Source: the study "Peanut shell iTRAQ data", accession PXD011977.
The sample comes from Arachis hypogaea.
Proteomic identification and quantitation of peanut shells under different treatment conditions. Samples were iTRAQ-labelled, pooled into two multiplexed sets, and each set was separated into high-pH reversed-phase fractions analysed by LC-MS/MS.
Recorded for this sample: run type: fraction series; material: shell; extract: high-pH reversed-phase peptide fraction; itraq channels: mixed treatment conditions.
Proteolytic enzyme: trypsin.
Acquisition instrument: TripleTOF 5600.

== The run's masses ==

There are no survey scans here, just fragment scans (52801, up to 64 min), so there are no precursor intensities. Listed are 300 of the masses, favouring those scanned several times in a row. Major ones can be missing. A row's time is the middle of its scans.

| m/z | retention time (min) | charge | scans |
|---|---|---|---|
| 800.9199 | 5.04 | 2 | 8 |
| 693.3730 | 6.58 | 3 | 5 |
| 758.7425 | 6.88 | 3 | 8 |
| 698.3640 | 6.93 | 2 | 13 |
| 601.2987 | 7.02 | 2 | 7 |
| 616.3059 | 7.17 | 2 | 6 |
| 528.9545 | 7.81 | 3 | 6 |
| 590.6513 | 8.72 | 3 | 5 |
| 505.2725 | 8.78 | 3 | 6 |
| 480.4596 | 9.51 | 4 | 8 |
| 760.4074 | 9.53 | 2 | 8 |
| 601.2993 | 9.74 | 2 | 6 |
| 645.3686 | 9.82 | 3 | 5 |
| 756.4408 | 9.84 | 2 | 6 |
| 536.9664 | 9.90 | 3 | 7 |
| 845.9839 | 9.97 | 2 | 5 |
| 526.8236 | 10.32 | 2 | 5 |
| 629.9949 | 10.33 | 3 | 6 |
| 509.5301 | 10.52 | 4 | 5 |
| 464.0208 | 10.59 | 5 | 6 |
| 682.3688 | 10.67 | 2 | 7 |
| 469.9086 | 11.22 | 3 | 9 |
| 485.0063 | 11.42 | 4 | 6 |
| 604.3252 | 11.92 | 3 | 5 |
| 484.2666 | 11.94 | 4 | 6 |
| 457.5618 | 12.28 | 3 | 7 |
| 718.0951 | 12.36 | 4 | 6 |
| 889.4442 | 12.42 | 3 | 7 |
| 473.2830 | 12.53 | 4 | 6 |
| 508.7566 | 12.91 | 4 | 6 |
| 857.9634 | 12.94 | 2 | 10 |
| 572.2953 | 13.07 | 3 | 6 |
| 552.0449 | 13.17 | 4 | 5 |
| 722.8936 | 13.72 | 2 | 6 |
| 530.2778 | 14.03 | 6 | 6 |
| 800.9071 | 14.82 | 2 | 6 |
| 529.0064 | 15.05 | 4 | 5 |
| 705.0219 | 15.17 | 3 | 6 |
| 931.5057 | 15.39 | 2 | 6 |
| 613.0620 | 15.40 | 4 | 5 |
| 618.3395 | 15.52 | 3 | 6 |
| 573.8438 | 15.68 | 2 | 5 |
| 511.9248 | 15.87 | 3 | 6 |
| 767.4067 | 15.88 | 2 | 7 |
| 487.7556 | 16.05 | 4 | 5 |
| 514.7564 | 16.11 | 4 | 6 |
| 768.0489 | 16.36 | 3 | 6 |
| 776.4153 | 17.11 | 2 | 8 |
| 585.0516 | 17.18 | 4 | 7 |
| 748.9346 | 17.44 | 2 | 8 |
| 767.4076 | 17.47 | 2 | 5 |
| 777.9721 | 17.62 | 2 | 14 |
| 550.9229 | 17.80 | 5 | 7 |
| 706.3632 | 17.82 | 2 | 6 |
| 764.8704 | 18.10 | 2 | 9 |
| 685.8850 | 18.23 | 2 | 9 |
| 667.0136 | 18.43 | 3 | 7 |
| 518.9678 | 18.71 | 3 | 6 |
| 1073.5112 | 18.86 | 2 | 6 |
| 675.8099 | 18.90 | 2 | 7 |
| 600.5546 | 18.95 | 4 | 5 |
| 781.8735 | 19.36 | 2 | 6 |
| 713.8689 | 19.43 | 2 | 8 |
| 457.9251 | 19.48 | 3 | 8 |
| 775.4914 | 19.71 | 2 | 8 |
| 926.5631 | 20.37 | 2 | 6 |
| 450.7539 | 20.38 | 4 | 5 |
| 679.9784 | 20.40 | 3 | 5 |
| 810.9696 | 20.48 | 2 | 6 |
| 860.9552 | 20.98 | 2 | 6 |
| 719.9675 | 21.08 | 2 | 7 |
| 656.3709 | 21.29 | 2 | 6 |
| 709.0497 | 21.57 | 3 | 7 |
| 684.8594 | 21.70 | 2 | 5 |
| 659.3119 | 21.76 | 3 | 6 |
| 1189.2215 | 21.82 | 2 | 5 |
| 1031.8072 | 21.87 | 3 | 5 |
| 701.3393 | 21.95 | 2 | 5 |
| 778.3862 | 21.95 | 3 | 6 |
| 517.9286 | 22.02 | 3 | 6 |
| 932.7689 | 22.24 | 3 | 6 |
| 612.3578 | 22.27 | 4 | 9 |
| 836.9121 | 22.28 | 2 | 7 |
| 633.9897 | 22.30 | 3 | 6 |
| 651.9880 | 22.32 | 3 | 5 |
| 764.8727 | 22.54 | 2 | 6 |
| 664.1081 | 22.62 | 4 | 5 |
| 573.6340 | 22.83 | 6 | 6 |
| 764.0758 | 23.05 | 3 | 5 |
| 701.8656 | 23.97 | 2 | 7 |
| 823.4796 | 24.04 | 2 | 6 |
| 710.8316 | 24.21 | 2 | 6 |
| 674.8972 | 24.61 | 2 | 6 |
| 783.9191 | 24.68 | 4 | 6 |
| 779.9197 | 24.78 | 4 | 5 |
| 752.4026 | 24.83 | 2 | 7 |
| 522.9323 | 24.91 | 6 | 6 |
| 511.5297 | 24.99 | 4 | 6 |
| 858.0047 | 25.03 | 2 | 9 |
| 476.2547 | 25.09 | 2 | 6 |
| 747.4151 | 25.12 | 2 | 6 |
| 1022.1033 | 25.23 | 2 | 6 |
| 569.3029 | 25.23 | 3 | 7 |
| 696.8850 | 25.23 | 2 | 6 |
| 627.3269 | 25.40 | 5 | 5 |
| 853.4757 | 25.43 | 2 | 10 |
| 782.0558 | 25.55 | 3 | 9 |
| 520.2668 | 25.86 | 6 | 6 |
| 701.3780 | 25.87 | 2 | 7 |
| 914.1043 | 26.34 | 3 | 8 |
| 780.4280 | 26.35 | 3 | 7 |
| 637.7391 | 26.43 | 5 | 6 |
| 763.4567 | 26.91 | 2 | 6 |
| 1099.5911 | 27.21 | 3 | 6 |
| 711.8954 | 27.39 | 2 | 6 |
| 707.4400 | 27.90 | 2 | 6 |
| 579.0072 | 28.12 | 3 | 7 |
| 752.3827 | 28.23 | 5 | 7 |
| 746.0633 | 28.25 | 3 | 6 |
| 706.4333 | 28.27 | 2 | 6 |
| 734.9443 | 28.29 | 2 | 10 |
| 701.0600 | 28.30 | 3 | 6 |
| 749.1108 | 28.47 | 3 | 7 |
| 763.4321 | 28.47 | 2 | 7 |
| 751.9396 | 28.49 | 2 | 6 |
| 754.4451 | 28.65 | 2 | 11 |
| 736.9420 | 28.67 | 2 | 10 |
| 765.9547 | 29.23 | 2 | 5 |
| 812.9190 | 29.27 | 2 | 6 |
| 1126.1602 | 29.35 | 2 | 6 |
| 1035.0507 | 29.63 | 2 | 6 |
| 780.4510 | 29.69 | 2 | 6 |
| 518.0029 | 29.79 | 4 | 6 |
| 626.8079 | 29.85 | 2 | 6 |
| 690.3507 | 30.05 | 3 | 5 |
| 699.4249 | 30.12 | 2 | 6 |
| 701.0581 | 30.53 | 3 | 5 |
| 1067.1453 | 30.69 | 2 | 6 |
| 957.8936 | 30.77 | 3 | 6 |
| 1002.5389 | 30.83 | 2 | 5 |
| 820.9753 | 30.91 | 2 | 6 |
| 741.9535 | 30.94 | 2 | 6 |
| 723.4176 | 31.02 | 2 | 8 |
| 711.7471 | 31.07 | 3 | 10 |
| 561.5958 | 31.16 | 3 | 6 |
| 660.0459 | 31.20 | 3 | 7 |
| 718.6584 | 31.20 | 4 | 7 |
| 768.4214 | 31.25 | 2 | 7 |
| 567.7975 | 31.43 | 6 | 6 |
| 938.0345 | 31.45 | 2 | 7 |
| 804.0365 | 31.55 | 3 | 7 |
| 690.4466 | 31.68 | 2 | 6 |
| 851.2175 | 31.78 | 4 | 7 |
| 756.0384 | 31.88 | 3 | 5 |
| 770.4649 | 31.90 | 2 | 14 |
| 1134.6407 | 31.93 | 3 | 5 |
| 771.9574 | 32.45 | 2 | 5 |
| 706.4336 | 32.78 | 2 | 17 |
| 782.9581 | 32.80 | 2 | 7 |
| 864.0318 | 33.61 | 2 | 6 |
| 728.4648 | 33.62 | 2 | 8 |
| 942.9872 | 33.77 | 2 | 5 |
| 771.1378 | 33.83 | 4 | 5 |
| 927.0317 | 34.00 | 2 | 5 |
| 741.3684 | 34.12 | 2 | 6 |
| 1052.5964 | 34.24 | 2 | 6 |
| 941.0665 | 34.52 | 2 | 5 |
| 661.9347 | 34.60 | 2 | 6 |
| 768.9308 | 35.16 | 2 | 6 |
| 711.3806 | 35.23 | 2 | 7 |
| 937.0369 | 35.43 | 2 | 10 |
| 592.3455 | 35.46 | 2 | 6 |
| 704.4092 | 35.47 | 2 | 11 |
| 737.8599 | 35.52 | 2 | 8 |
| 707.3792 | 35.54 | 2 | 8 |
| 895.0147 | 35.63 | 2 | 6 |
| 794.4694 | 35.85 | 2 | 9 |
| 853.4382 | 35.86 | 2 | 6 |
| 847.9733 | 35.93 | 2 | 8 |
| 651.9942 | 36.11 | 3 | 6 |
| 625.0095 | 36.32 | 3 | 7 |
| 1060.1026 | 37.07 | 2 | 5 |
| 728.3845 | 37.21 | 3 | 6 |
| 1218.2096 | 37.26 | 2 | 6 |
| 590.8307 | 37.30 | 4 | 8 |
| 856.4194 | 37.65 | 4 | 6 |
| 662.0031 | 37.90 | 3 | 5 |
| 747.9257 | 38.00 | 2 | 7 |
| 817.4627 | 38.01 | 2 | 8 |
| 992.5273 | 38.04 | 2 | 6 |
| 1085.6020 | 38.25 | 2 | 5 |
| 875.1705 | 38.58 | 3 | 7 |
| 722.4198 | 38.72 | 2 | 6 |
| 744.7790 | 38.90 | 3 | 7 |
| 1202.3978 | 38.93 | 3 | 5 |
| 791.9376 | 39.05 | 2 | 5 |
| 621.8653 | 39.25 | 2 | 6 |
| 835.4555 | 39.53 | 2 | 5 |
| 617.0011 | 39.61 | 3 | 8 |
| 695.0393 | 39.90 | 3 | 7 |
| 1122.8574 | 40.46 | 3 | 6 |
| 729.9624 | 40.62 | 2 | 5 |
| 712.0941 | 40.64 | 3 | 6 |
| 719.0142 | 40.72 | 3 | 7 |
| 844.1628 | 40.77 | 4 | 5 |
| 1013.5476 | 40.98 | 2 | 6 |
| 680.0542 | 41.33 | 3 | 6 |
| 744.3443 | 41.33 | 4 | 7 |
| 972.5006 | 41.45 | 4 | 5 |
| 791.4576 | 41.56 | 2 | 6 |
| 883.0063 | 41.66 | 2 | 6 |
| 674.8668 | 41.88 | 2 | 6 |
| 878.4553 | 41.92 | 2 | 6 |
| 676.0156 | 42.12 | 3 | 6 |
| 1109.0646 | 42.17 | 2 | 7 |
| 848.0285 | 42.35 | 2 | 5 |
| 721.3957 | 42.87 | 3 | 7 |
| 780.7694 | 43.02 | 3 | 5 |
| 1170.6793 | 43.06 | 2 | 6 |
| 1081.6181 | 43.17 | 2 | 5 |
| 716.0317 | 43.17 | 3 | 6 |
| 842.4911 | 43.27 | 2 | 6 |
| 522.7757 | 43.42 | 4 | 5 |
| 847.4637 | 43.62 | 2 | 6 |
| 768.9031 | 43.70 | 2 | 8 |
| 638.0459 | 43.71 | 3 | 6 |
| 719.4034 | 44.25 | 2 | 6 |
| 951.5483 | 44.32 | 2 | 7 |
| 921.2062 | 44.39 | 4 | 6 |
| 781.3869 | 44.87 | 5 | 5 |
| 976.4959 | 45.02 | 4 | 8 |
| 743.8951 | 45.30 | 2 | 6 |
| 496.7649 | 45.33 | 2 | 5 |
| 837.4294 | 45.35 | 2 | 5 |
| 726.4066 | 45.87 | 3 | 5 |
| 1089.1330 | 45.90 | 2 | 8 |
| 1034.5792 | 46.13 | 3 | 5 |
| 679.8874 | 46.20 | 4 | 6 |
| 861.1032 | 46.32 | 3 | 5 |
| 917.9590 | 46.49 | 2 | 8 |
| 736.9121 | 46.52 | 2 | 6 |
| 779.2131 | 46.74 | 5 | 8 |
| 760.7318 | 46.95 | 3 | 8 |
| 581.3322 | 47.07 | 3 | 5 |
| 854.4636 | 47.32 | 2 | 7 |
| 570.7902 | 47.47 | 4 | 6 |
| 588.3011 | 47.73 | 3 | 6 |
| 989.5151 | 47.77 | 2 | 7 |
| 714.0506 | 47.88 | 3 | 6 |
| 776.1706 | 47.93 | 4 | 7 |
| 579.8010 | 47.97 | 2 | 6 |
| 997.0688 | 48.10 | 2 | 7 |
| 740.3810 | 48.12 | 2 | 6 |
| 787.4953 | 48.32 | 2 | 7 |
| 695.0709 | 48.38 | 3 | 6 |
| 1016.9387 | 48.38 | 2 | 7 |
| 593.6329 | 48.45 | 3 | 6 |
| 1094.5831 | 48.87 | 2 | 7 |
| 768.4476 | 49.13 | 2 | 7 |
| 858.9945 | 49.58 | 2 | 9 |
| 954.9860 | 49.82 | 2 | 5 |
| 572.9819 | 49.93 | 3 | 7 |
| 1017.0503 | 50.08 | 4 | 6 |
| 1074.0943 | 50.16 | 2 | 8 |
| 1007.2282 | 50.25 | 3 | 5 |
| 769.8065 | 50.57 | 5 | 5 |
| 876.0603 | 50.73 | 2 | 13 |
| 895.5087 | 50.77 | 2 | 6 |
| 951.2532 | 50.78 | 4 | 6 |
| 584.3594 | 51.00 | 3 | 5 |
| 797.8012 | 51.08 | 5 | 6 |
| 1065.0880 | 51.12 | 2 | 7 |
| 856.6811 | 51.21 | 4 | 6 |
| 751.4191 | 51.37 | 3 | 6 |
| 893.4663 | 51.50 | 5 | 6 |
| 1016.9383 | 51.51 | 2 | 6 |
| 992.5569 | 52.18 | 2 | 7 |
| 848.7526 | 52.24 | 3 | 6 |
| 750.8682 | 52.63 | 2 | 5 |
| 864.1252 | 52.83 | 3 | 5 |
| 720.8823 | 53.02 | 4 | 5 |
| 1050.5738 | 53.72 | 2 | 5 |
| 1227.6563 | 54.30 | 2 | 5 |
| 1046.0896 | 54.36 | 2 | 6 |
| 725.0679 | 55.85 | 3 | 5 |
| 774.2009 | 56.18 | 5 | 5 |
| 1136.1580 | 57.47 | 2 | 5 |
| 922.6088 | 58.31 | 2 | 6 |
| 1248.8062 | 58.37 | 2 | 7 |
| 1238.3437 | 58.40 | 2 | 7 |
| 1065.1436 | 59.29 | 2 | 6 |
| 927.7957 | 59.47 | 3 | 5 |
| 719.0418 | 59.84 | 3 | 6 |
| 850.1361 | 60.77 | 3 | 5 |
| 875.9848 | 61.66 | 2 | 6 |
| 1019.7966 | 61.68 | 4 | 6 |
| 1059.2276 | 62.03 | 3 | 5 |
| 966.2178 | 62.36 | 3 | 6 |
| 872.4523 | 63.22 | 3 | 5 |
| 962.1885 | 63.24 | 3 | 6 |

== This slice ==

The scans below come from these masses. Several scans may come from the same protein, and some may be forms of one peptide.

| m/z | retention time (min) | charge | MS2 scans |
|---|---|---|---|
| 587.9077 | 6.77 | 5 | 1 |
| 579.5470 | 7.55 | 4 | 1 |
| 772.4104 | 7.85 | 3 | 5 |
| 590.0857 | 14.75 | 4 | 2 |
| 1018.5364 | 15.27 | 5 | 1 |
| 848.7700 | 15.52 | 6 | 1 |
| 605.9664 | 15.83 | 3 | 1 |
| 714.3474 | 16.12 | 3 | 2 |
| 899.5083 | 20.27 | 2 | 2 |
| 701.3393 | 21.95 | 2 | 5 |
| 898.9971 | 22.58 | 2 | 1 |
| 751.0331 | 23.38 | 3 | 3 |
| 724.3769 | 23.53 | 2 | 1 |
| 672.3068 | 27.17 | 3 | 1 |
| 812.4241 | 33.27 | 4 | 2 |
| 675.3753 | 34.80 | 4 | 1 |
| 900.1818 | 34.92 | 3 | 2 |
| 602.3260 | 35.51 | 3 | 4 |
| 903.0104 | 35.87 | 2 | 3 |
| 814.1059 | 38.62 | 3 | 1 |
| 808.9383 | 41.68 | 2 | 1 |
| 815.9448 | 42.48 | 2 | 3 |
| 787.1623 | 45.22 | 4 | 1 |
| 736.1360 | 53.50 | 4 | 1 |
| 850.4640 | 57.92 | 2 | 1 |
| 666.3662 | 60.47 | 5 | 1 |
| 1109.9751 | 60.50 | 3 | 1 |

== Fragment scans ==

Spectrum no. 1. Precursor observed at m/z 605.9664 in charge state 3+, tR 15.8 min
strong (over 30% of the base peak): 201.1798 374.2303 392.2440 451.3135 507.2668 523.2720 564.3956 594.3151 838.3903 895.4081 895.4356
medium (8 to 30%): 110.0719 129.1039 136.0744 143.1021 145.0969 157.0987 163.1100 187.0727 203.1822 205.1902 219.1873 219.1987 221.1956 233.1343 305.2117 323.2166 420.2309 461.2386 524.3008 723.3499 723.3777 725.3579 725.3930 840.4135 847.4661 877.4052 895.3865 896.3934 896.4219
Fragment annotation: y4+ at 461.2386, y8+ at 847.4661, b1+ +[+304.2054]-S at 392.2440, b2+ +D at 507.2668, b5+ +FAN[+0.9840] at 840.4135, whole tag at 305.2117
Possible peptides:
1. [+304.2054]-SDFAN[+0.9840]ETTAIANTR (low, 40%)
From: SHSP domain-containing protein (Ahy_A07g032017, A0A444YD22), if the peptide is right

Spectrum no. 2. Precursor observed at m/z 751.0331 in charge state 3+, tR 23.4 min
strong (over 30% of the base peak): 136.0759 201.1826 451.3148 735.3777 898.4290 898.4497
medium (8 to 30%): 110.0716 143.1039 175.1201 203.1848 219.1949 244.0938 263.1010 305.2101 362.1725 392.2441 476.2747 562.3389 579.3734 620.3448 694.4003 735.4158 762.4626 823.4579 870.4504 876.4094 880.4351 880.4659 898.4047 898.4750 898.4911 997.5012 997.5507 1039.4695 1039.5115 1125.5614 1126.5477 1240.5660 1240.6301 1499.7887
Fragment annotation: y1+ +K[+304.2054] at 451.3148, y2+ +Q at 579.3734, y3+ +N[+0.9840] at 694.4003, y4+ +E at 823.4579, y5+ +G at 880.4659, y7+ +NM at 1125.5614, b1+ +[+304.2054]-S at 392.2441, b3+ +LD at 620.3448, b4+ +D at 735.3777, b5+ +Y at 898.4497, b6+ +V at 997.5012, b7+ +E at 1126.5477, y2-NH3+ at 562.3389, b5-H2O+ at 880.4351, a5+ at 870.4504, int. EN at 244.0938, Y immonium at 136.0759, whole tag at 305.2101
Possible peptides:
1. [+304.2054]-SLDDYVENMGEN[+0.9840]QK[+304.2054] (high, 99%)
From: Histidine kinase/HSP90-like ATPase domain-containing protein (Ahy_B05g076766, A0A444Z3X1)

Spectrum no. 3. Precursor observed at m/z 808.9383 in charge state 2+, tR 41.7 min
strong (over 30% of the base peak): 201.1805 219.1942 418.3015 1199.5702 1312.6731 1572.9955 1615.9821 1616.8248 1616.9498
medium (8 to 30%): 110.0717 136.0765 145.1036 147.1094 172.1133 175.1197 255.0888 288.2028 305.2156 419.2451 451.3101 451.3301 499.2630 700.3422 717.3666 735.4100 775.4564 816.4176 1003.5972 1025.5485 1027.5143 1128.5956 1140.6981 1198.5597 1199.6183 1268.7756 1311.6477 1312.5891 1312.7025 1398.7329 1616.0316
Fragment annotation: y1+ +R at 175.1197, y6+ at 717.3666, y8+ +YF at 1027.5143, y10+ +AT at 1199.5702, b1+ +[+304.2054]-L at 418.3015, y6-NH3+ at 700.3422, Y immonium at 136.0765, whole tag at 305.2156
Possible peptides:
1. [+304.2054]-LATYFPSINMR (fairly high, 90%)
From: O-fucosyltransferase family protein (Ahy_B09g094593, A0A444XBP1)

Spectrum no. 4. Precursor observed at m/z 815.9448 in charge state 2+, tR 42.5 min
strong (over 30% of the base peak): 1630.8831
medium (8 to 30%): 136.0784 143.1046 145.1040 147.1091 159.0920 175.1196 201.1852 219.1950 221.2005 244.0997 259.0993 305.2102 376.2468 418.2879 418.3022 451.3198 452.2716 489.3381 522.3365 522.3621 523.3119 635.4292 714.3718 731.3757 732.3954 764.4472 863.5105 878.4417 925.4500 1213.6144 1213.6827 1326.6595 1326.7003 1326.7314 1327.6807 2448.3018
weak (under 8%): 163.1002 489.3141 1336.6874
Fragment annotation: y1+ +R at 175.1196, y6+ at 731.3757, y7+ +F at 878.4417, y10+ +ATY at 1213.6144, b1+ +[+304.2054]-L at 418.3022, b2+ +A at 489.3381, y6-NH3+ at 714.3718, Y immonium at 136.0784
Possible peptides:
1. [+304.2054]-LATYFPTINMR (high, 99%)
From: a variant or close relative of O-fucosyltransferase family protein (Ahy_B09g094593, A0A444XBP1)

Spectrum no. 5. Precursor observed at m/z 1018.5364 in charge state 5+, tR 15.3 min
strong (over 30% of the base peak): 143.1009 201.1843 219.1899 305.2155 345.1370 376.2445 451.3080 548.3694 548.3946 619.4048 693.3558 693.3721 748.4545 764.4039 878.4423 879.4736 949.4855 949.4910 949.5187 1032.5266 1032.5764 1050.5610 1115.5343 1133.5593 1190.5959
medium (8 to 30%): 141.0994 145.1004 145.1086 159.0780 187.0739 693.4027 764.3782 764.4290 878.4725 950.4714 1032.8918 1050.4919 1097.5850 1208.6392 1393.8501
Fragment annotation: y2+ +PK[+304.2054] at 548.3694, y3+ +A at 619.4048, y4+ +E at 748.4545, y7+ +NK[+304.2054]V at 1393.8501, y14++ at 1097.5850, y20+++ at 1032.5764, y26+++ at 1208.6392, b1+ +[+304.2054]-A at 376.2445, b4+ +TTD at 693.3721, b5+ +A at 764.4039, b6+ +N at 878.4423, b7+ +A at 949.4910, b8-H2O+ at 1032.5266, b9-H2O+ at 1133.5593, b10-H2O+ at 1190.5959, int. TGAD at 345.1370
Possible peptides:
1. [+304.2054]-ATTDANATTGADAAGEN[+0.9840]GVPEAGDK[+304.2054]PVQMETDNK[+304.2054]VEAPK[+304.2054] (low, 50%)
2. [+304.2054]-ATTDANATTGADAAGENGVPEAGDK[+304.2054]PVQMETDNK[+304.2054]VEAPK[+304.2054] at M+1 (very low, 35%)
From: Uncharacterized protein (Ahy_A07g037359, A0A445CIH8)

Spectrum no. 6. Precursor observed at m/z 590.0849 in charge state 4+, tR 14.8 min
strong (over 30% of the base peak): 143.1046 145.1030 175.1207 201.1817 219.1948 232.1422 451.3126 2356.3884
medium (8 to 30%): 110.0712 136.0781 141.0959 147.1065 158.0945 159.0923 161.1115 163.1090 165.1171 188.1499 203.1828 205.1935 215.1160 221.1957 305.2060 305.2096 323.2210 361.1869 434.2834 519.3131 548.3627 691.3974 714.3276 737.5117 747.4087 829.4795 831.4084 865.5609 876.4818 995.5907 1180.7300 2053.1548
Fragment annotation: y1+ +R at 175.1207, y2+ +G at 232.1422, y3+ +E at 361.1869, y7+ at 831.4084, b1+ +[+304.2054]-K[+304.2054] at 737.5117, b3+ +EE at 995.5907, y1-NH3+ at 158.0945, y2-NH3+ at 215.1160, y6-H2O+ at 714.3276
Possible peptides:
1. [+304.2054]-K[+304.2054]EEVK[+304.2054]VEIEEGR (high, 99%)
From: SHSP domain-containing protein (Ahy_A07g032017, A0A444YD22)

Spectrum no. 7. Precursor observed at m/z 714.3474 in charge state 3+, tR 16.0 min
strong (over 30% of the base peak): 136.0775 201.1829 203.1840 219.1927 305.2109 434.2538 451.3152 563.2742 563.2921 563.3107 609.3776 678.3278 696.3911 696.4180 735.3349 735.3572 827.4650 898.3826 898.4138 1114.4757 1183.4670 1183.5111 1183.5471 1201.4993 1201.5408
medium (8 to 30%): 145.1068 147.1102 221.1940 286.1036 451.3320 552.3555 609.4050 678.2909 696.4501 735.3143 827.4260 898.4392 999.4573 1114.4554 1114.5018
Fragment annotation: y1+ +K[+304.2054] at 451.3152, y2+ +T at 552.3555, y3+ +G at 609.3776, y4+ +S at 696.4180, y5+ +M at 827.4650, b1+ +[+304.2054]-E at 434.2538, b2+ +E at 563.2921, b3+ +N[+0.9840] at 678.3278, b4+ +G at 735.3572, b5+ +Y at 898.4138, b6+ +T at 999.4573, b7+ +D at 1114.4757, b8+ +S at 1201.4993, b8-H2O+ at 1183.5111, Y immonium at 136.0775, whole tag at 305.2109
Possible peptides:
1. [+304.2054]-EEN[+0.9840]GYTDSIMSGTK[+304.2054] (high, 99%)
From: Prolyl endopeptidase (Ahy_B09g099617, A0A444XV98)

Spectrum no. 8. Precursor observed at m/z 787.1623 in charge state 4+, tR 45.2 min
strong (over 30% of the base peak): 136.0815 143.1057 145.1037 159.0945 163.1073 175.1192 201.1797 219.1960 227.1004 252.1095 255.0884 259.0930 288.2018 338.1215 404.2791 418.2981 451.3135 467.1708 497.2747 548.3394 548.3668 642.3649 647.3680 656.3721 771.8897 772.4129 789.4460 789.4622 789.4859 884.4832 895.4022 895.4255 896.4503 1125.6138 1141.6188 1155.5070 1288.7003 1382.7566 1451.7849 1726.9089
Fragment annotation: y1+ +R at 175.1192, y2+ +I at 288.2018, y5+ +QPE at 642.3649, y7+ +EL at 884.4832, y10+ +GSL at 1141.6188, y11+ +F at 1288.7003, b5+ at 1125.6138, b7++ +SV at 656.3721, b8+ +A at 1382.7566, b11+ +C[+57.0215]LA at 1726.9089, y4-NH3+ at 497.2747, b7-H2O++ at 647.3680
Possible peptides:
1. [+304.2054]-K[+304.2054]GDTDSVAC[+57.0215]LAMFGSLELQPEIR (fairly high, 90%)
From: O-fucosyltransferase family protein (Ahy_B09g094593, A0A444XBP1)

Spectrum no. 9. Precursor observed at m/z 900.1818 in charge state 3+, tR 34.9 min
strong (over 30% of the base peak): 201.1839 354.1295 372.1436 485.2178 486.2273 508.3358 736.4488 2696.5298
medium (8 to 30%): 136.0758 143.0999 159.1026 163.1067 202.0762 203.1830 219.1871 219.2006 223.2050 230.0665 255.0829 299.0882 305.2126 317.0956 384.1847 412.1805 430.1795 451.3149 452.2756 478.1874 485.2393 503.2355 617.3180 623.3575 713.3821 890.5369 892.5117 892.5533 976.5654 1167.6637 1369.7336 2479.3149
Fragment annotation: y1+ +K[+304.2054] at 451.3149, y6+ at 976.5654, b1+ +[+304.2054]-F at 452.2756, b3+ +NF at 713.3821, Y immonium at 136.0758, whole tag at 305.2126
Possible peptides:
1. [+304.2054]-FNFYLDVSK[+304.2054]PEEGLK[+304.2054] (fairly high, 85%)
From: Prolyl endopeptidase (Ahy_B09g099617, A0A444XV98)

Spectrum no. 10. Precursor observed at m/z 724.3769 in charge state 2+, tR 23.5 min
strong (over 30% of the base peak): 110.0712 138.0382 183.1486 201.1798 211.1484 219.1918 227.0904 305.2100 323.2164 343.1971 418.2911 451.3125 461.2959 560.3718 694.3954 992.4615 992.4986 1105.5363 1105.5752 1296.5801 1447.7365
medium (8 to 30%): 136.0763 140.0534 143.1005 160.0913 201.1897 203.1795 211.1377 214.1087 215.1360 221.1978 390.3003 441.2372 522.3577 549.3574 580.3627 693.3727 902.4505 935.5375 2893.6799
Fragment annotation: y3+ +PLN at 343.1971, b2+ +[+304.2054]-GV at 461.2959, b3+ +V at 560.3718, b7+ at 992.4986, b8+ +L at 1105.5752
Possible peptides:
1. [+304.2054]-GVVDSDDLPLN (low, 50%)
From: Histidine kinase/HSP90-like ATPase domain-containing protein (Ahy_B05g076766, A0A444Z3X1), if the peptide is right

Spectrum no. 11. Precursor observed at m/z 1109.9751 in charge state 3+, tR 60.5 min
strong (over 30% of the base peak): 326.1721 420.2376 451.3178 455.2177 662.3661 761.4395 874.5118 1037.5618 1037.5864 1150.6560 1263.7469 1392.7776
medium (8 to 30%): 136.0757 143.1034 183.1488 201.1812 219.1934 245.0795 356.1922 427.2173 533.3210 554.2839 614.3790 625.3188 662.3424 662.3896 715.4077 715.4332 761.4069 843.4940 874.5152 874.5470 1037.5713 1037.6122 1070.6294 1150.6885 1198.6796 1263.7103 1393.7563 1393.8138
Fragment annotation: y1+ +K[+304.2054] at 451.3178, y2+ +Y at 614.3790, y3+ +T at 715.4332, y4+ +Q at 843.4940, y6+ +NL at 1070.6294, y7+ +Q at 1198.6796, b1+ +[+304.2054]-D at 420.2376, b2+ +I at 533.3210, b3+ +E at 662.3661, b4+ +V at 761.4395, b5+ +L at 874.5152, b6+ +Y at 1037.5864, b7+ +L at 1150.6560, b8+ +I at 1263.7469, b9+ +E at 1392.7776, int. PID at 326.1721, int. IQN at 356.1922, int. PIDEV at 554.2839, int. PIDEVA at 625.3188, Y immonium at 136.0757
Possible peptides:
1. [+304.2054]-DIEVLYLIEPIDEVAIQNLQTYK[+304.2054] (high, 99%)
From: Histidine kinase/HSP90-like ATPase domain-containing protein (Ahy_B05g076766, A0A444Z3X1)

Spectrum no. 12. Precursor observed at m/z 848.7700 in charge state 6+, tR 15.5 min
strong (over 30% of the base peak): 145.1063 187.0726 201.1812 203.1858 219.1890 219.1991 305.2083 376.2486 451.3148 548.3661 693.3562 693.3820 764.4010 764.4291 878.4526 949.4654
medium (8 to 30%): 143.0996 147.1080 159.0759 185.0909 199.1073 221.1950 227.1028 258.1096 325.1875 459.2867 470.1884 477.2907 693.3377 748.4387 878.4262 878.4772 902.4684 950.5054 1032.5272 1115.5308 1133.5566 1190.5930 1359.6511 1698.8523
Fragment annotation: y1+ +K[+304.2054] at 451.3148, y2+ +P at 548.3661, y4+ +EA at 748.4387, b1+ +[+304.2054]-A at 376.2486, b2+ +T at 477.2907, b4+ +TD at 693.3820, b5+ +A at 764.4010, b6+ +N at 878.4526, b7+ +A at 949.4654, b2-H2O+ at 459.2867, b8-H2O+ at 1032.5272, b9-H2O+ at 1133.5566, b10-H2O+ at 1190.5930, whole tag at 305.2083
Possible peptides:
1. [+304.2054]-ATTDANATTGADAAGENGVPEAGDK[+304.2054]PVQMETDNK[+304.2054]VEAPK[+304.2054] (low, 60%)
From: Uncharacterized protein (Ahy_A07g037359, A0A445CIH8), if the peptide is right

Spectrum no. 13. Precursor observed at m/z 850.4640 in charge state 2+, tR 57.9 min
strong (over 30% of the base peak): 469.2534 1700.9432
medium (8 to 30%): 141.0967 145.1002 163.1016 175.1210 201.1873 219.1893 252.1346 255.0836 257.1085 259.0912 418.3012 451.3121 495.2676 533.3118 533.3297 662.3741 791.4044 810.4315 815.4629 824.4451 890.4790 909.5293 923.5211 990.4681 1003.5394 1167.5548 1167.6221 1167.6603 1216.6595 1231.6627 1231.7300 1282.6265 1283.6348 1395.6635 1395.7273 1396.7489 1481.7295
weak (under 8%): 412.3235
Fragment annotation: y1+ +R at 175.1210, y3+ +FF at 469.2534, y7+ at 909.5293, y9+ +EE at 1167.6221, y10+ +D at 1282.6265, b1+ +[+304.2054]-L at 418.3012, b2+ +D at 533.3297, b3+ +E at 662.3741, b4+ +E at 791.4044, b5+ +V at 890.4790, b8+ +ILD at 1231.6627
Possible peptides:
1. [+304.2054]-LDEEVILDFFR (high, 99%)
From: KIB1-4 beta-propeller domain-containing protein (Ahy_A05g021764, A0A445CYL2)

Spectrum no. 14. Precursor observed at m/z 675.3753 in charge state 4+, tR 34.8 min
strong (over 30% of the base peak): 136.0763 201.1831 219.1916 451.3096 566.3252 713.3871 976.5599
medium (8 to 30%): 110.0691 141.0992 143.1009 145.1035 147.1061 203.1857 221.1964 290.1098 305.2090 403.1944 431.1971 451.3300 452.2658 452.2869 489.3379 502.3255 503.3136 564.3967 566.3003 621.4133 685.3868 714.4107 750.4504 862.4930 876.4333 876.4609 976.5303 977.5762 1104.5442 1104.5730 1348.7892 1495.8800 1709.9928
The same neutral mass as scan 9, at another charge and at about the same time. Recurring here: scan 9's b1+, b3+, y1+ and y6+.
Fragment annotation: y1+ +K[+304.2054] at 451.3096, y2+ +L at 564.3967, y3+ +G at 621.4133, y6+ +PEE at 976.5599, y8+ +SK[+304.2054] at 1495.8800, y10+ +DV at 1709.9928, b1+ +[+304.2054]-F at 452.2869, b2+ +N at 566.3252, b3+ +F at 713.3871, b4+ +Y at 876.4609, b6+ +LD at 1104.5730, y5-NH3+ at 862.4930, a3+ at 685.3868, Y immonium at 136.0763
Possible peptides:
1. [+304.2054]-FNFYLDVSK[+304.2054]PEEGLK[+304.2054] (high, 99%)
From: Prolyl endopeptidase (Ahy_B09g099617, A0A444XV98)

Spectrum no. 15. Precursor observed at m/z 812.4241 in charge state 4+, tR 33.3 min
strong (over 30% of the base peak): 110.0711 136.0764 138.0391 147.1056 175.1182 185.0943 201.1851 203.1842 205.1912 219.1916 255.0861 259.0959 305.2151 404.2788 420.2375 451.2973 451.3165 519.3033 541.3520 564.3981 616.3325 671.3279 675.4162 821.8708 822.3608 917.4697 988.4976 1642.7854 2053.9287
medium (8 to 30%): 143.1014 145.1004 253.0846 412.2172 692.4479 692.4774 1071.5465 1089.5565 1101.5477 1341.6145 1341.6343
Fragment annotation: y1+ +K[+304.2054] at 451.3165, y2+ +L at 564.3981, y3+ +Q at 692.4479, b1+ +[+304.2054]-V at 404.2788, b5+ at 917.4697, b6+ +A at 988.4976, b7+ +T at 1089.5565, b9+ +HD at 1341.6343, b9++ at 671.3279, b11+ +WD at 1642.7854, b11++ at 821.8708, b15+ at 2053.9287, y3-NH3+ at 675.4162, b7-H2O+ at 1071.5465, int. PSIN at 412.2172, H immonium at 110.0711
Possible peptides:
1. [+304.2054]-VHNFDATHDWDPSINPSFAVQLK[+304.2054] (fairly high, 90%)
From: Peroxidase (Ahy_Scaffold1g107154, A0A444WUN0)

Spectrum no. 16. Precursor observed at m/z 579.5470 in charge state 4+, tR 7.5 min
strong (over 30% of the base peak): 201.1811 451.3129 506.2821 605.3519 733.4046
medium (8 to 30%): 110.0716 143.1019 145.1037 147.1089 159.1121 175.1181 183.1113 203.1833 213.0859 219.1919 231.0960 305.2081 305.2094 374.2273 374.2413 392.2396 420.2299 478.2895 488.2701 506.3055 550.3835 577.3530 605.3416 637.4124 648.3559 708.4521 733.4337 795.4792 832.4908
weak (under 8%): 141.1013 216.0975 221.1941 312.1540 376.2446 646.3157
Fragment annotation: y1+ +K[+304.2054] at 451.3129, y2+ +V at 550.3835, y3+ +S at 637.4124, y4+ +A at 708.4521, y5+ +S at 795.4792, b1+ +[+304.2054]-S at 392.2396, b2+ +N at 506.2821, b3+ +V at 605.3519, b4+ +Q at 733.4046, b5+ +V at 832.4908, b2-H2O+ at 488.2701, a2+ at 478.2895, a3+ at 577.3530, int. TE-H2O at 213.0859, int. TN at 216.0975, int. TE at 231.0960, whole tag at 305.2094
Possible peptides:
1. [+304.2054]-SNVQVTETNNESASVK[+304.2054] (high, 99%)
From: Bet v I/Major latex protein domain-containing protein (Ahy_A07g031754, A0A445C4X5)

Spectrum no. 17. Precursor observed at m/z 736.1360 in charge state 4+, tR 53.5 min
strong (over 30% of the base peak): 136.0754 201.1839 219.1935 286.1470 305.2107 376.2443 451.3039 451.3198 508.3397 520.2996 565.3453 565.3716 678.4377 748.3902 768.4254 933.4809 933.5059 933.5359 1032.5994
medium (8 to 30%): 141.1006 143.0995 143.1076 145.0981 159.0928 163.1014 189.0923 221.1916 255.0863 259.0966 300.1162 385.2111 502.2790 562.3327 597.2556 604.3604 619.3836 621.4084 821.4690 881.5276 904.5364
Fragment annotation: y1+ +K[+304.2054] at 451.3198, y2+ +G at 508.3397, y3+ +G at 565.3716, y4+ +L at 678.4377, int. PDSPAE at 597.2556, Y immonium at 136.0754, whole tag at 305.2107
Possible peptides:
1. AVDLLYDTALISSGFTPDSPAELGGK[+304.2054] (low, 60%)
From: Histidine kinase/HSP90-like ATPase domain-containing protein (Ahy_B05g076766, A0A444Z3X1), if the peptide is right

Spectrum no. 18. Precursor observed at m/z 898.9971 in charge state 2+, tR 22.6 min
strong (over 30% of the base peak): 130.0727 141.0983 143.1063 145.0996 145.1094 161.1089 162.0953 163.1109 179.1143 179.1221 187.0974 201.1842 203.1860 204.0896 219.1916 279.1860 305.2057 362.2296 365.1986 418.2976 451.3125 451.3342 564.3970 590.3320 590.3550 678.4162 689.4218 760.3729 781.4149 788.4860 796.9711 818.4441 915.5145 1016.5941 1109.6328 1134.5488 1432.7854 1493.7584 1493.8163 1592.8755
Fragment annotation: y1+ +K[+304.2054] at 451.3125, b1+ +[+304.2054]-G at 362.2296, b3+ +ID at 590.3550, b4+ +V at 689.4218, b5+ +V at 788.4860
Possible peptides:
1. [+304.2054]-GIDVVLNDESK[+304.2054] (fairly high, 90%)
From: Uncharacterized protein (Ahy_A07g037359, A0A445CIH8)

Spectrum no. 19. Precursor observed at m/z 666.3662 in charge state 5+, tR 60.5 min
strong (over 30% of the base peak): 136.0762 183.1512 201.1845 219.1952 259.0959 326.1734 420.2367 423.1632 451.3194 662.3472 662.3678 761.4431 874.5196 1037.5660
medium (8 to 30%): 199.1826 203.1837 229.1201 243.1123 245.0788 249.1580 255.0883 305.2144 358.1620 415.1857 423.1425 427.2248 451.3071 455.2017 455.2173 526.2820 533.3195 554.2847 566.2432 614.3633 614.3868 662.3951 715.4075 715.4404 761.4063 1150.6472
Same neutral mass as scan 11, at another charge and at about the same time. Recurring here: scan 11's b3+, b4+, b5+, b6+, b7+, y1+, y2+ and y3+.
Fragment annotation: y1+ +K[+304.2054] at 451.3194, y2+ +Y at 614.3868, y3+ +T at 715.4404, b1+ +[+304.2054]-D at 420.2367, b2+ +I at 533.3195, b3+ +E at 662.3678, b4+ +V at 761.4431, b5+ +L at 874.5196, b6+ +Y at 1037.5660, b7+ +L at 1150.6472, int. EV at 229.1201, int. DE at 245.0788, int. PID at 326.1734, int. IDE at 358.1620, int. DEVA at 415.1857, int. EPID at 455.2173, int. PIDEV at 554.2847, Y immonium at 136.0762, whole tag at 305.2144
Possible peptides:
1. [+304.2054]-DIEVLYLIEPIDEVAIQNLQTYK[+304.2054] (fairly high, 90%)
From: Histidine kinase/HSP90-like ATPase domain-containing protein (Ahy_B05g076766, A0A444Z3X1)

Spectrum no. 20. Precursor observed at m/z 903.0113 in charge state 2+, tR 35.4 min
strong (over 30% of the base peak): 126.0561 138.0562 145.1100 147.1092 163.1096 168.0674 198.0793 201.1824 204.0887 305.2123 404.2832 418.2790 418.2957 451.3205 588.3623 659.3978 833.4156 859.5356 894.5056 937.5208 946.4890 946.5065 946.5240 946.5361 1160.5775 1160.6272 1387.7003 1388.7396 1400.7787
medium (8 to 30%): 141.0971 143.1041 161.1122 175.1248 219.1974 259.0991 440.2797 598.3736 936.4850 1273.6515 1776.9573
Fragment annotation: y8+ at 833.4156, y9+ +L at 946.4890, y11+ +VD at 1160.5775, y12+ +L at 1273.6515, y13+ +N at 1387.7003, b1+ +[+304.2054]-L at 418.2957, b5+ at 859.5356, precursor-NH3++ at 894.5056, whole tag at 305.2123
Possible peptides:
1. [+304.2054]-LNLVDLAGSENISR (fairly high, 90%)
From: Kinesin motor domain-containing protein (Ahy_A08g039231, A0A445BVN5)

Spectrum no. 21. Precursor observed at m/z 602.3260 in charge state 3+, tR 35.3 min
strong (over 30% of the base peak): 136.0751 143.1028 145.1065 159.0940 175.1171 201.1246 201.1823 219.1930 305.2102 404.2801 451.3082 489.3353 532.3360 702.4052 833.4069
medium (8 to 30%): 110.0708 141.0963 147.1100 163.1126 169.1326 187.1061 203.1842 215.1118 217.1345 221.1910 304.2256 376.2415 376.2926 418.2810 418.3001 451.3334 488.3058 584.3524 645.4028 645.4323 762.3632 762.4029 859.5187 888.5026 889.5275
Same neutral mass as scan 20, in a different charge state and at about the same time. Shared peaks include scan 20's b1+, b5+ and y8+.
Fragment annotation: y1+ +R at 175.1171, y7+ at 762.3632, y8+ +A at 833.4069, b1+ +[+304.2054]-L at 418.3001, b2+ +N at 532.3360, b3+ +L at 645.4323, b5+ +VD at 859.5187, whole tag at 305.2102
Possible peptides:
1. [+304.2054]-LNLVDLAGSENISR (high, 99%)
From: Kinesin motor domain-containing protein (Ahy_A08g039231, A0A445BVN5)

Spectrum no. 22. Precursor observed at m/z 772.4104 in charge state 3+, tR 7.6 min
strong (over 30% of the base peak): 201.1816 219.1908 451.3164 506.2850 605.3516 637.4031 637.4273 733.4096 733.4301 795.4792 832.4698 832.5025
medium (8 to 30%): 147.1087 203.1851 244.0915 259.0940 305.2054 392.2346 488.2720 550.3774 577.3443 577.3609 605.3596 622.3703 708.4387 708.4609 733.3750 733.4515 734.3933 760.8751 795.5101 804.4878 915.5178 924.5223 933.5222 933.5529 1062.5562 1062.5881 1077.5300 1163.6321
Same neutral mass as scan 16, at another charge and at about the same time. Recurring here: that scan's b2+, b3+, b4+, y1+, y2+, y3+, y4+ and y5+.
Fragment annotation: y1+ +K[+304.2054] at 451.3164, y2+ +V at 550.3774, y3+ +S at 637.4273, y4+ +A at 708.4609, y5+ +S at 795.4792, y6+ +E at 924.5223, b2+ +[+304.2054]-SN at 506.2850, b3+ +V at 605.3596, b4+ +Q at 733.4096, b5+ +V at 832.4698, b6+ +T at 933.5222, b7+ +E at 1062.5881, b8+ +T at 1163.6321, y11-H2O++ at 733.3750, b2-H2O+ at 488.2720, b6-H2O+ at 915.5178, a3+ at 577.3609, a5+ at 804.4878, int. NE at 244.0915
Possible peptides:
1. [+304.2054]-SNVQVTETNNESASVK[+304.2054] (high, 99%)
From: Bet v I/Major latex protein domain-containing protein (Ahy_A07g031754, A0A445C4X5)

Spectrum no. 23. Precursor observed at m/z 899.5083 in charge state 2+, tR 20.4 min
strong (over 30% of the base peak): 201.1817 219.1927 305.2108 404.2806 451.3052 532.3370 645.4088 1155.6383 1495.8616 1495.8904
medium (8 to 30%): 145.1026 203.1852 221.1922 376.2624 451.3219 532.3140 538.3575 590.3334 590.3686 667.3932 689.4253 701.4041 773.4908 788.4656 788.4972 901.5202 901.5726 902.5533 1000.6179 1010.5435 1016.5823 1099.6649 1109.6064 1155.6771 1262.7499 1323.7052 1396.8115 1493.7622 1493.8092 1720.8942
Relative to scan 18, this peptide measures about 1.02 Da heavier. The peaks in common include that scan's b4+, b5+ and y1+.
Fragment annotation: y1+ +K[+304.2054] at 451.3219, y2+ +S at 538.3575, y3+ +E at 667.3932, y6+ +LN[+0.9840]D at 1010.5435, y7+ +V at 1109.6064, y9+ +DV at 1323.7052, b3+ +[+304.2054]-GID at 590.3334, b4+ +V at 689.4253, b5+ +V at 788.4972, b6+ +L at 901.5726, b7+ +N[+0.9840] at 1016.5823
Possible peptides:
1. [+304.2054]-GIDVVLN[+0.9840]DESK[+304.2054] (fairly high, 90%)
From: Uncharacterized protein (Ahy_A07g037359, A0A445CIH8)

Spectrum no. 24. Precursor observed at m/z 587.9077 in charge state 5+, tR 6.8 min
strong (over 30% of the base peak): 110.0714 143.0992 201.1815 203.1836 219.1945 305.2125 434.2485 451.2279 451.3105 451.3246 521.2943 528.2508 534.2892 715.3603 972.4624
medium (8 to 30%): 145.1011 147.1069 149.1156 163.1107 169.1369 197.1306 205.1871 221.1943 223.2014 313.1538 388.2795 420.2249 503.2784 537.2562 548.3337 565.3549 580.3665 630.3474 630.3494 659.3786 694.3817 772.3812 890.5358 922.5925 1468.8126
Fragment annotation: y1+ +K[+304.2054] at 451.3246, y2+ +N at 565.3549, y5+ +PVE at 890.5358, b1+ +[+304.2054]-E at 434.2485, b2+ +S at 521.2943, b4+ +HG at 715.3603, b5+ +G at 772.3812, b6++ +E at 451.2279, b7+ +A at 972.4624, b8++ +T at 537.2562, y2-NH3+ at 548.3337, b2-H2O+ at 503.2784, b8-H2O++ at 528.2508, a3+ at 630.3494, H immonium at 110.0714, whole tag at 305.2125
Possible peptides:
1. [+304.2054]-ESHGGEATPSQIDK[+304.2054]PVENK[+304.2054] (high, 99%)
From: peptidylprolyl isomerase (Ahy_A05g024782, A0A445D735)

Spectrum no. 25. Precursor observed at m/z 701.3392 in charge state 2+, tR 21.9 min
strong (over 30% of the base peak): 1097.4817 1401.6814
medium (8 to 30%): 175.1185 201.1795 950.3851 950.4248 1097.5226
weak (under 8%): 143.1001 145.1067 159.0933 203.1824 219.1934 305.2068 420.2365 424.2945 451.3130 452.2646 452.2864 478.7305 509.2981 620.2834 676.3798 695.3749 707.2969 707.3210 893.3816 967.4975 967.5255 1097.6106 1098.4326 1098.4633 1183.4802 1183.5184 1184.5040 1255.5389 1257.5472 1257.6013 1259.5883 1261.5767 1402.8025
Fragment annotation: y1+ +R at 175.1185, y5+ at 620.2834, y6+ +S at 707.3210, y7+ +W at 893.3816, y8+ +G at 950.4248, b1+ +[+304.2054]-F at 452.2864, b2+ +G at 509.2981, b3+ +W at 695.3749, b6+ +SAN at 967.4975, a1+ at 424.2945, W immonium at 159.0933
Possible peptides:
1. [+304.2054]-FGWSANMER (high, 99%)
From: Histidine kinase/HSP90-like ATPase domain-containing protein (Ahy_B05g076766, A0A444Z3X1)

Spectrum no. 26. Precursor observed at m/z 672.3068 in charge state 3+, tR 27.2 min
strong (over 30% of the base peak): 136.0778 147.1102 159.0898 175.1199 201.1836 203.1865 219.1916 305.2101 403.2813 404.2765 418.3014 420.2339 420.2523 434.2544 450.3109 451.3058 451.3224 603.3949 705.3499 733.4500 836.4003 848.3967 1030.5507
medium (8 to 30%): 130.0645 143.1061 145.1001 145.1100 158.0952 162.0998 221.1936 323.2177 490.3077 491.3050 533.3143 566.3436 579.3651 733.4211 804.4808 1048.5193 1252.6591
Fragment annotation: y1+ +R at 175.1199, b1+ +[+304.2054]-D at 420.2339, b5+ at 836.4003, y1-NH3+ at 158.0952, a2+ at 491.3050, whole tag at 305.2101
Possible peptides:
1. [+304.2054]-DVEGMMSISDEAAEAR (low, 60%)
From: KIB1-4 beta-propeller domain-containing protein (Ahy_A05g021764, A0A445CYL2), if the peptide is right

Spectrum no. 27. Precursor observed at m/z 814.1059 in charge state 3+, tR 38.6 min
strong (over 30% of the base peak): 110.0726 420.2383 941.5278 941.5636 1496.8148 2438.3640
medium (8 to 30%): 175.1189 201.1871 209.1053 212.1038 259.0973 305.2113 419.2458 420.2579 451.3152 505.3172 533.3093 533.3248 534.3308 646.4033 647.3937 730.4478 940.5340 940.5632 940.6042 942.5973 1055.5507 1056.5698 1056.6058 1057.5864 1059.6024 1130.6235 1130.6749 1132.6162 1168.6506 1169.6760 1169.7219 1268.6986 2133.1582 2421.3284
Fragment annotation: nothing assigned
Possible peptides: unassigned

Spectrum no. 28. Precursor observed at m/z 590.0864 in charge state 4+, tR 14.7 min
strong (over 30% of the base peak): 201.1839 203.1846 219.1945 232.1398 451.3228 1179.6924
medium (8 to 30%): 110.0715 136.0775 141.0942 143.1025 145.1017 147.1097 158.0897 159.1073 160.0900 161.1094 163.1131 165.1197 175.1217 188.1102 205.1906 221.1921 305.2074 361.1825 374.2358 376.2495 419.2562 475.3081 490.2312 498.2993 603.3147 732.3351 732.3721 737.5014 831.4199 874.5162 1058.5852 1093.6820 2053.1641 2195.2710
Same precursor as scan 6 and at about the same time. The peaks in common include that scan's b1+, y1+, y2+, y3+ and y7+.
Fragment annotation: y1+ +R at 175.1217, y2+ +G at 232.1398, y3+ +E at 361.1825, y4+ +E at 490.2312, y5+ +I at 603.3147, y7+ +VE at 831.4199, b1+ +[+304.2054]-K[+304.2054] at 737.5014, b3++ +EE at 498.2993, y1-NH3+ at 158.0897
Possible peptides:
1. [+304.2054]-K[+304.2054]EEVK[+304.2054]VEIEEGR (high, 99%)
From: SHSP domain-containing protein (Ahy_A07g032017, A0A444YD22)

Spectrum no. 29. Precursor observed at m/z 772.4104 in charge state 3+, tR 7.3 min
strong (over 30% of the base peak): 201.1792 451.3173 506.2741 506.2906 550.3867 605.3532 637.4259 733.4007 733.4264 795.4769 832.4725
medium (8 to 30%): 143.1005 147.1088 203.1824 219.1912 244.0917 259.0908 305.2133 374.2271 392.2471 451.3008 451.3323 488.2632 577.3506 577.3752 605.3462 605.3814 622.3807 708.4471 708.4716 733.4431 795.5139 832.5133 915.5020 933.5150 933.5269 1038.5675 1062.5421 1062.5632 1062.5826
Same precursor as scan 22 and at about the same time. Recurring here: scan 22's b5+, b6+, b7+, y1+, y2+, y3+, y4+ and y5+.
Fragment annotation: y1+ +K[+304.2054] at 451.3173, y2+ +V at 550.3867, y3+ +S at 637.4259, y4+ +A at 708.4471, y5+ +S at 795.4769, y7+ +NE at 1038.5675, b1+ +[+304.2054]-S at 392.2471, b2+ +N at 506.2906, b3+ +V at 605.3532, b4+ +Q at 733.4264, b5+ +V at 832.4725, b6+ +T at 933.5269, b7+ +E at 1062.5826, b6-H2O+ at 915.5020, a3+ at 577.3506, int. NE at 244.0917, whole tag at 305.2133
Possible peptides:
1. [+304.2054]-SNVQVTETNNESASVK[+304.2054] (high, 99%)
From: Bet v I/Major latex protein domain-containing protein (Ahy_A07g031754, A0A445C4X5)

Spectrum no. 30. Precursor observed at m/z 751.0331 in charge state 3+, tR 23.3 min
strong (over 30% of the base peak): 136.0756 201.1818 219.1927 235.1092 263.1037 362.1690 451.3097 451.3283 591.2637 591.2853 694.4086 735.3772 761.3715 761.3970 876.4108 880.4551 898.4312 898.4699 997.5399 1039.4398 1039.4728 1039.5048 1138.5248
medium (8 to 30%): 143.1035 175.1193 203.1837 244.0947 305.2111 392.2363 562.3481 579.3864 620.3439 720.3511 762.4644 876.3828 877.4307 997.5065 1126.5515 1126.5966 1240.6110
The same precursor as scan 2 and at about the same time. The peaks in common include that scan's b4+, b5+, b6+, b7+, y1+, y2+, y3+ and y5+.
Fragment annotation: y1+ +K[+304.2054] at 451.3097, y2+ +Q at 579.3864, y3+ +N[+0.9840] at 694.4086, y5+ +GE at 880.4551, b1+ +[+304.2054]-S at 392.2363, b3+ +LD at 620.3439, b4+ +D at 735.3772, b5+ +Y at 898.4312, b6+ +V at 997.5065, b7+ +E at 1126.5515, b8+ +N at 1240.6110, y2-NH3+ at 562.3481, Y immonium at 136.0756, whole tag at 305.2111
Possible peptides:
1. [+304.2054]-SLDDYVENMGEN[+0.9840]QK[+304.2054] (medium, 75%)
2. [+304.2054]-SLDDYVENMGENQ[+0.9840]K[+304.2054] (very low, 20%)
From: Histidine kinase/HSP90-like ATPase domain-containing protein (Ahy_B05g076766, A0A444Z3X1)

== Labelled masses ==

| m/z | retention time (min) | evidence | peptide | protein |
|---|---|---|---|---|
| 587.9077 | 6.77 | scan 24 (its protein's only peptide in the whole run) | [+304.2054]-ESHGGEATPSQIDK[+304.2054]PVENK[+304.2054] | peptidylprolyl isomerase (A0A445D735) (rests on one peptide) |
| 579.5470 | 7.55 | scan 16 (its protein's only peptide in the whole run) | [+304.2054]-SNVQVTETNNESASVK[+304.2054] | Bet v I/Major latex protein domain-containing protein (A0A445C4X5) (rests on one peptide) |
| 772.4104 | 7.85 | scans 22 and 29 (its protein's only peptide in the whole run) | [+304.2054]-SNVQVTETNNESASVK[+304.2054] | Bet v I/Major latex protein domain-containing protein (A0A445C4X5) (rests on one peptide) |
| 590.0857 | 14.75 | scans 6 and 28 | [+304.2054]-K[+304.2054]EEVK[+304.2054]VEIEEGR | SHSP domain-containing protein (A0A444YD22) |
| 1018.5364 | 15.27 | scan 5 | [+304.2054]-ATTDANATTGADAAGEN[+0.9840]GVPEAGDK[+304.2054]PVQMETDNK[+304.2054]VEAPK[+304.2054] (uncertain) | Uncharacterized protein (A0A445CIH8) |
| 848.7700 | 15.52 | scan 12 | [+304.2054]-ATTDANATTGADAAGENGVPEAGDK[+304.2054]PVQMETDNK[+304.2054]VEAPK[+304.2054] (uncertain) | Uncharacterized protein (A0A445CIH8), if the peptide is right |
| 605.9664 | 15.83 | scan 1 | [+304.2054]-SDFAN[+0.9840]ETTAIANTR (only a guess) | SHSP domain-containing protein (A0A444YD22), if the peptide is right |
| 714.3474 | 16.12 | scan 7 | [+304.2054]-EEN[+0.9840]GYTDSIMSGTK[+304.2054] | Prolyl endopeptidase (A0A444XV98) |
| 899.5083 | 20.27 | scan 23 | [+304.2054]-GIDVVLN[+0.9840]DESK[+304.2054] | Uncharacterized protein (A0A445CIH8) |
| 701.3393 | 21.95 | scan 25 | [+304.2054]-FGWSANMER | Histidine kinase/HSP90-like ATPase domain-containing protein (A0A444Z3X1) |
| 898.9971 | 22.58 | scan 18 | [+304.2054]-GIDVVLNDESK[+304.2054] | Uncharacterized protein (A0A445CIH8) |
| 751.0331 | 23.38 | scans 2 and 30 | [+304.2054]-SLDDYVENMGEN[+0.9840]QK[+304.2054] | Histidine kinase/HSP90-like ATPase domain-containing protein (A0A444Z3X1) |
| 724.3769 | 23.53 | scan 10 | [+304.2054]-GVVDSDDLPLN (uncertain) | Histidine kinase/HSP90-like ATPase domain-containing protein (A0A444Z3X1), if the peptide is right |
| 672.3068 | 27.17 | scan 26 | [+304.2054]-DVEGMMSISDEAAEAR (uncertain) | KIB1-4 beta-propeller domain-containing protein (A0A445CYL2), if the peptide is right |
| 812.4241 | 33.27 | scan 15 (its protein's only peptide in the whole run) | [+304.2054]-VHNFDATHDWDPSINPSFAVQLK[+304.2054] | Peroxidase (A0A444WUN0) (rests on one peptide) |
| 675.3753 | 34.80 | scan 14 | [+304.2054]-FNFYLDVSK[+304.2054]PEEGLK[+304.2054] | Prolyl endopeptidase (A0A444XV98) |
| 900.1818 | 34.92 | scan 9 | [+304.2054]-FNFYLDVSK[+304.2054]PEEGLK[+304.2054] | Prolyl endopeptidase (A0A444XV98) |
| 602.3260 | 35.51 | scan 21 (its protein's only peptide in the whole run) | [+304.2054]-LNLVDLAGSENISR | Kinesin motor domain-containing protein (A0A445BVN5) (rests on one peptide) |
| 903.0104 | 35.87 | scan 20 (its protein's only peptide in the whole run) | [+304.2054]-LNLVDLAGSENISR | Kinesin motor domain-containing protein (A0A445BVN5) (rests on one peptide) |
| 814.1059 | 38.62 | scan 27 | no label | - |
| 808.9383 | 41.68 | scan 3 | [+304.2054]-LATYFPSINMR | O-fucosyltransferase family protein (A0A444XBP1) |
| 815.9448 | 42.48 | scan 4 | [+304.2054]-LATYFPTINMR | a variant or close relative of O-fucosyltransferase family protein (A0A444XBP1) |
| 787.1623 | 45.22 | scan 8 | [+304.2054]-K[+304.2054]GDTDSVAC[+57.0215]LAMFGSLELQPEIR | O-fucosyltransferase family protein (A0A444XBP1) |
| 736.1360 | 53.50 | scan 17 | AVDLLYDTALISSGFTPDSPAELGGK[+304.2054] (uncertain) | Histidine kinase/HSP90-like ATPase domain-containing protein (A0A444Z3X1), if the peptide is right |
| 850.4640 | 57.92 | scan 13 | [+304.2054]-LDEEVILDFFR | KIB1-4 beta-propeller domain-containing protein (A0A445CYL2) |
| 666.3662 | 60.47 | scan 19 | [+304.2054]-DIEVLYLIEPIDEVAIQNLQTYK[+304.2054] | Histidine kinase/HSP90-like ATPase domain-containing protein (A0A444Z3X1) |
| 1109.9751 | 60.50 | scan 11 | [+304.2054]-DIEVLYLIEPIDEVAIQNLQTYK[+304.2054] | Histidine kinase/HSP90-like ATPase domain-containing protein (A0A444Z3X1) |

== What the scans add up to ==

- Scans 2, 11, 19, 25 and 30: 3 peptides of Histidine kinase/HSP90-like ATPase domain-containing protein (Ahy_B05g076766, A0A444Z3X1). These scans cover residues 532-545, 571-593 and 658-666 of its 800 residues. Scans 10 and 17 may belong here too.
- Scans 3, 4 and 8: 3 peptides of O-fucosyltransferase family protein (Ahy_B09g094593, A0A444XBP1) or of its close relatives.
- Scans 5, 18 and 23: 2 peptides of Uncharacterized protein (Ahy_A07g037359, A0A445CIH8). These scans cover residues 22-32 and 548-586 of its 1769 residues. Scan 12 may belong here too.
- Scans 7, 9 and 14: 2 peptides of Prolyl endopeptidase (Ahy_B09g099617, A0A444XV98). These scans cover residues 112-125 and 330-344 of its 776 residues.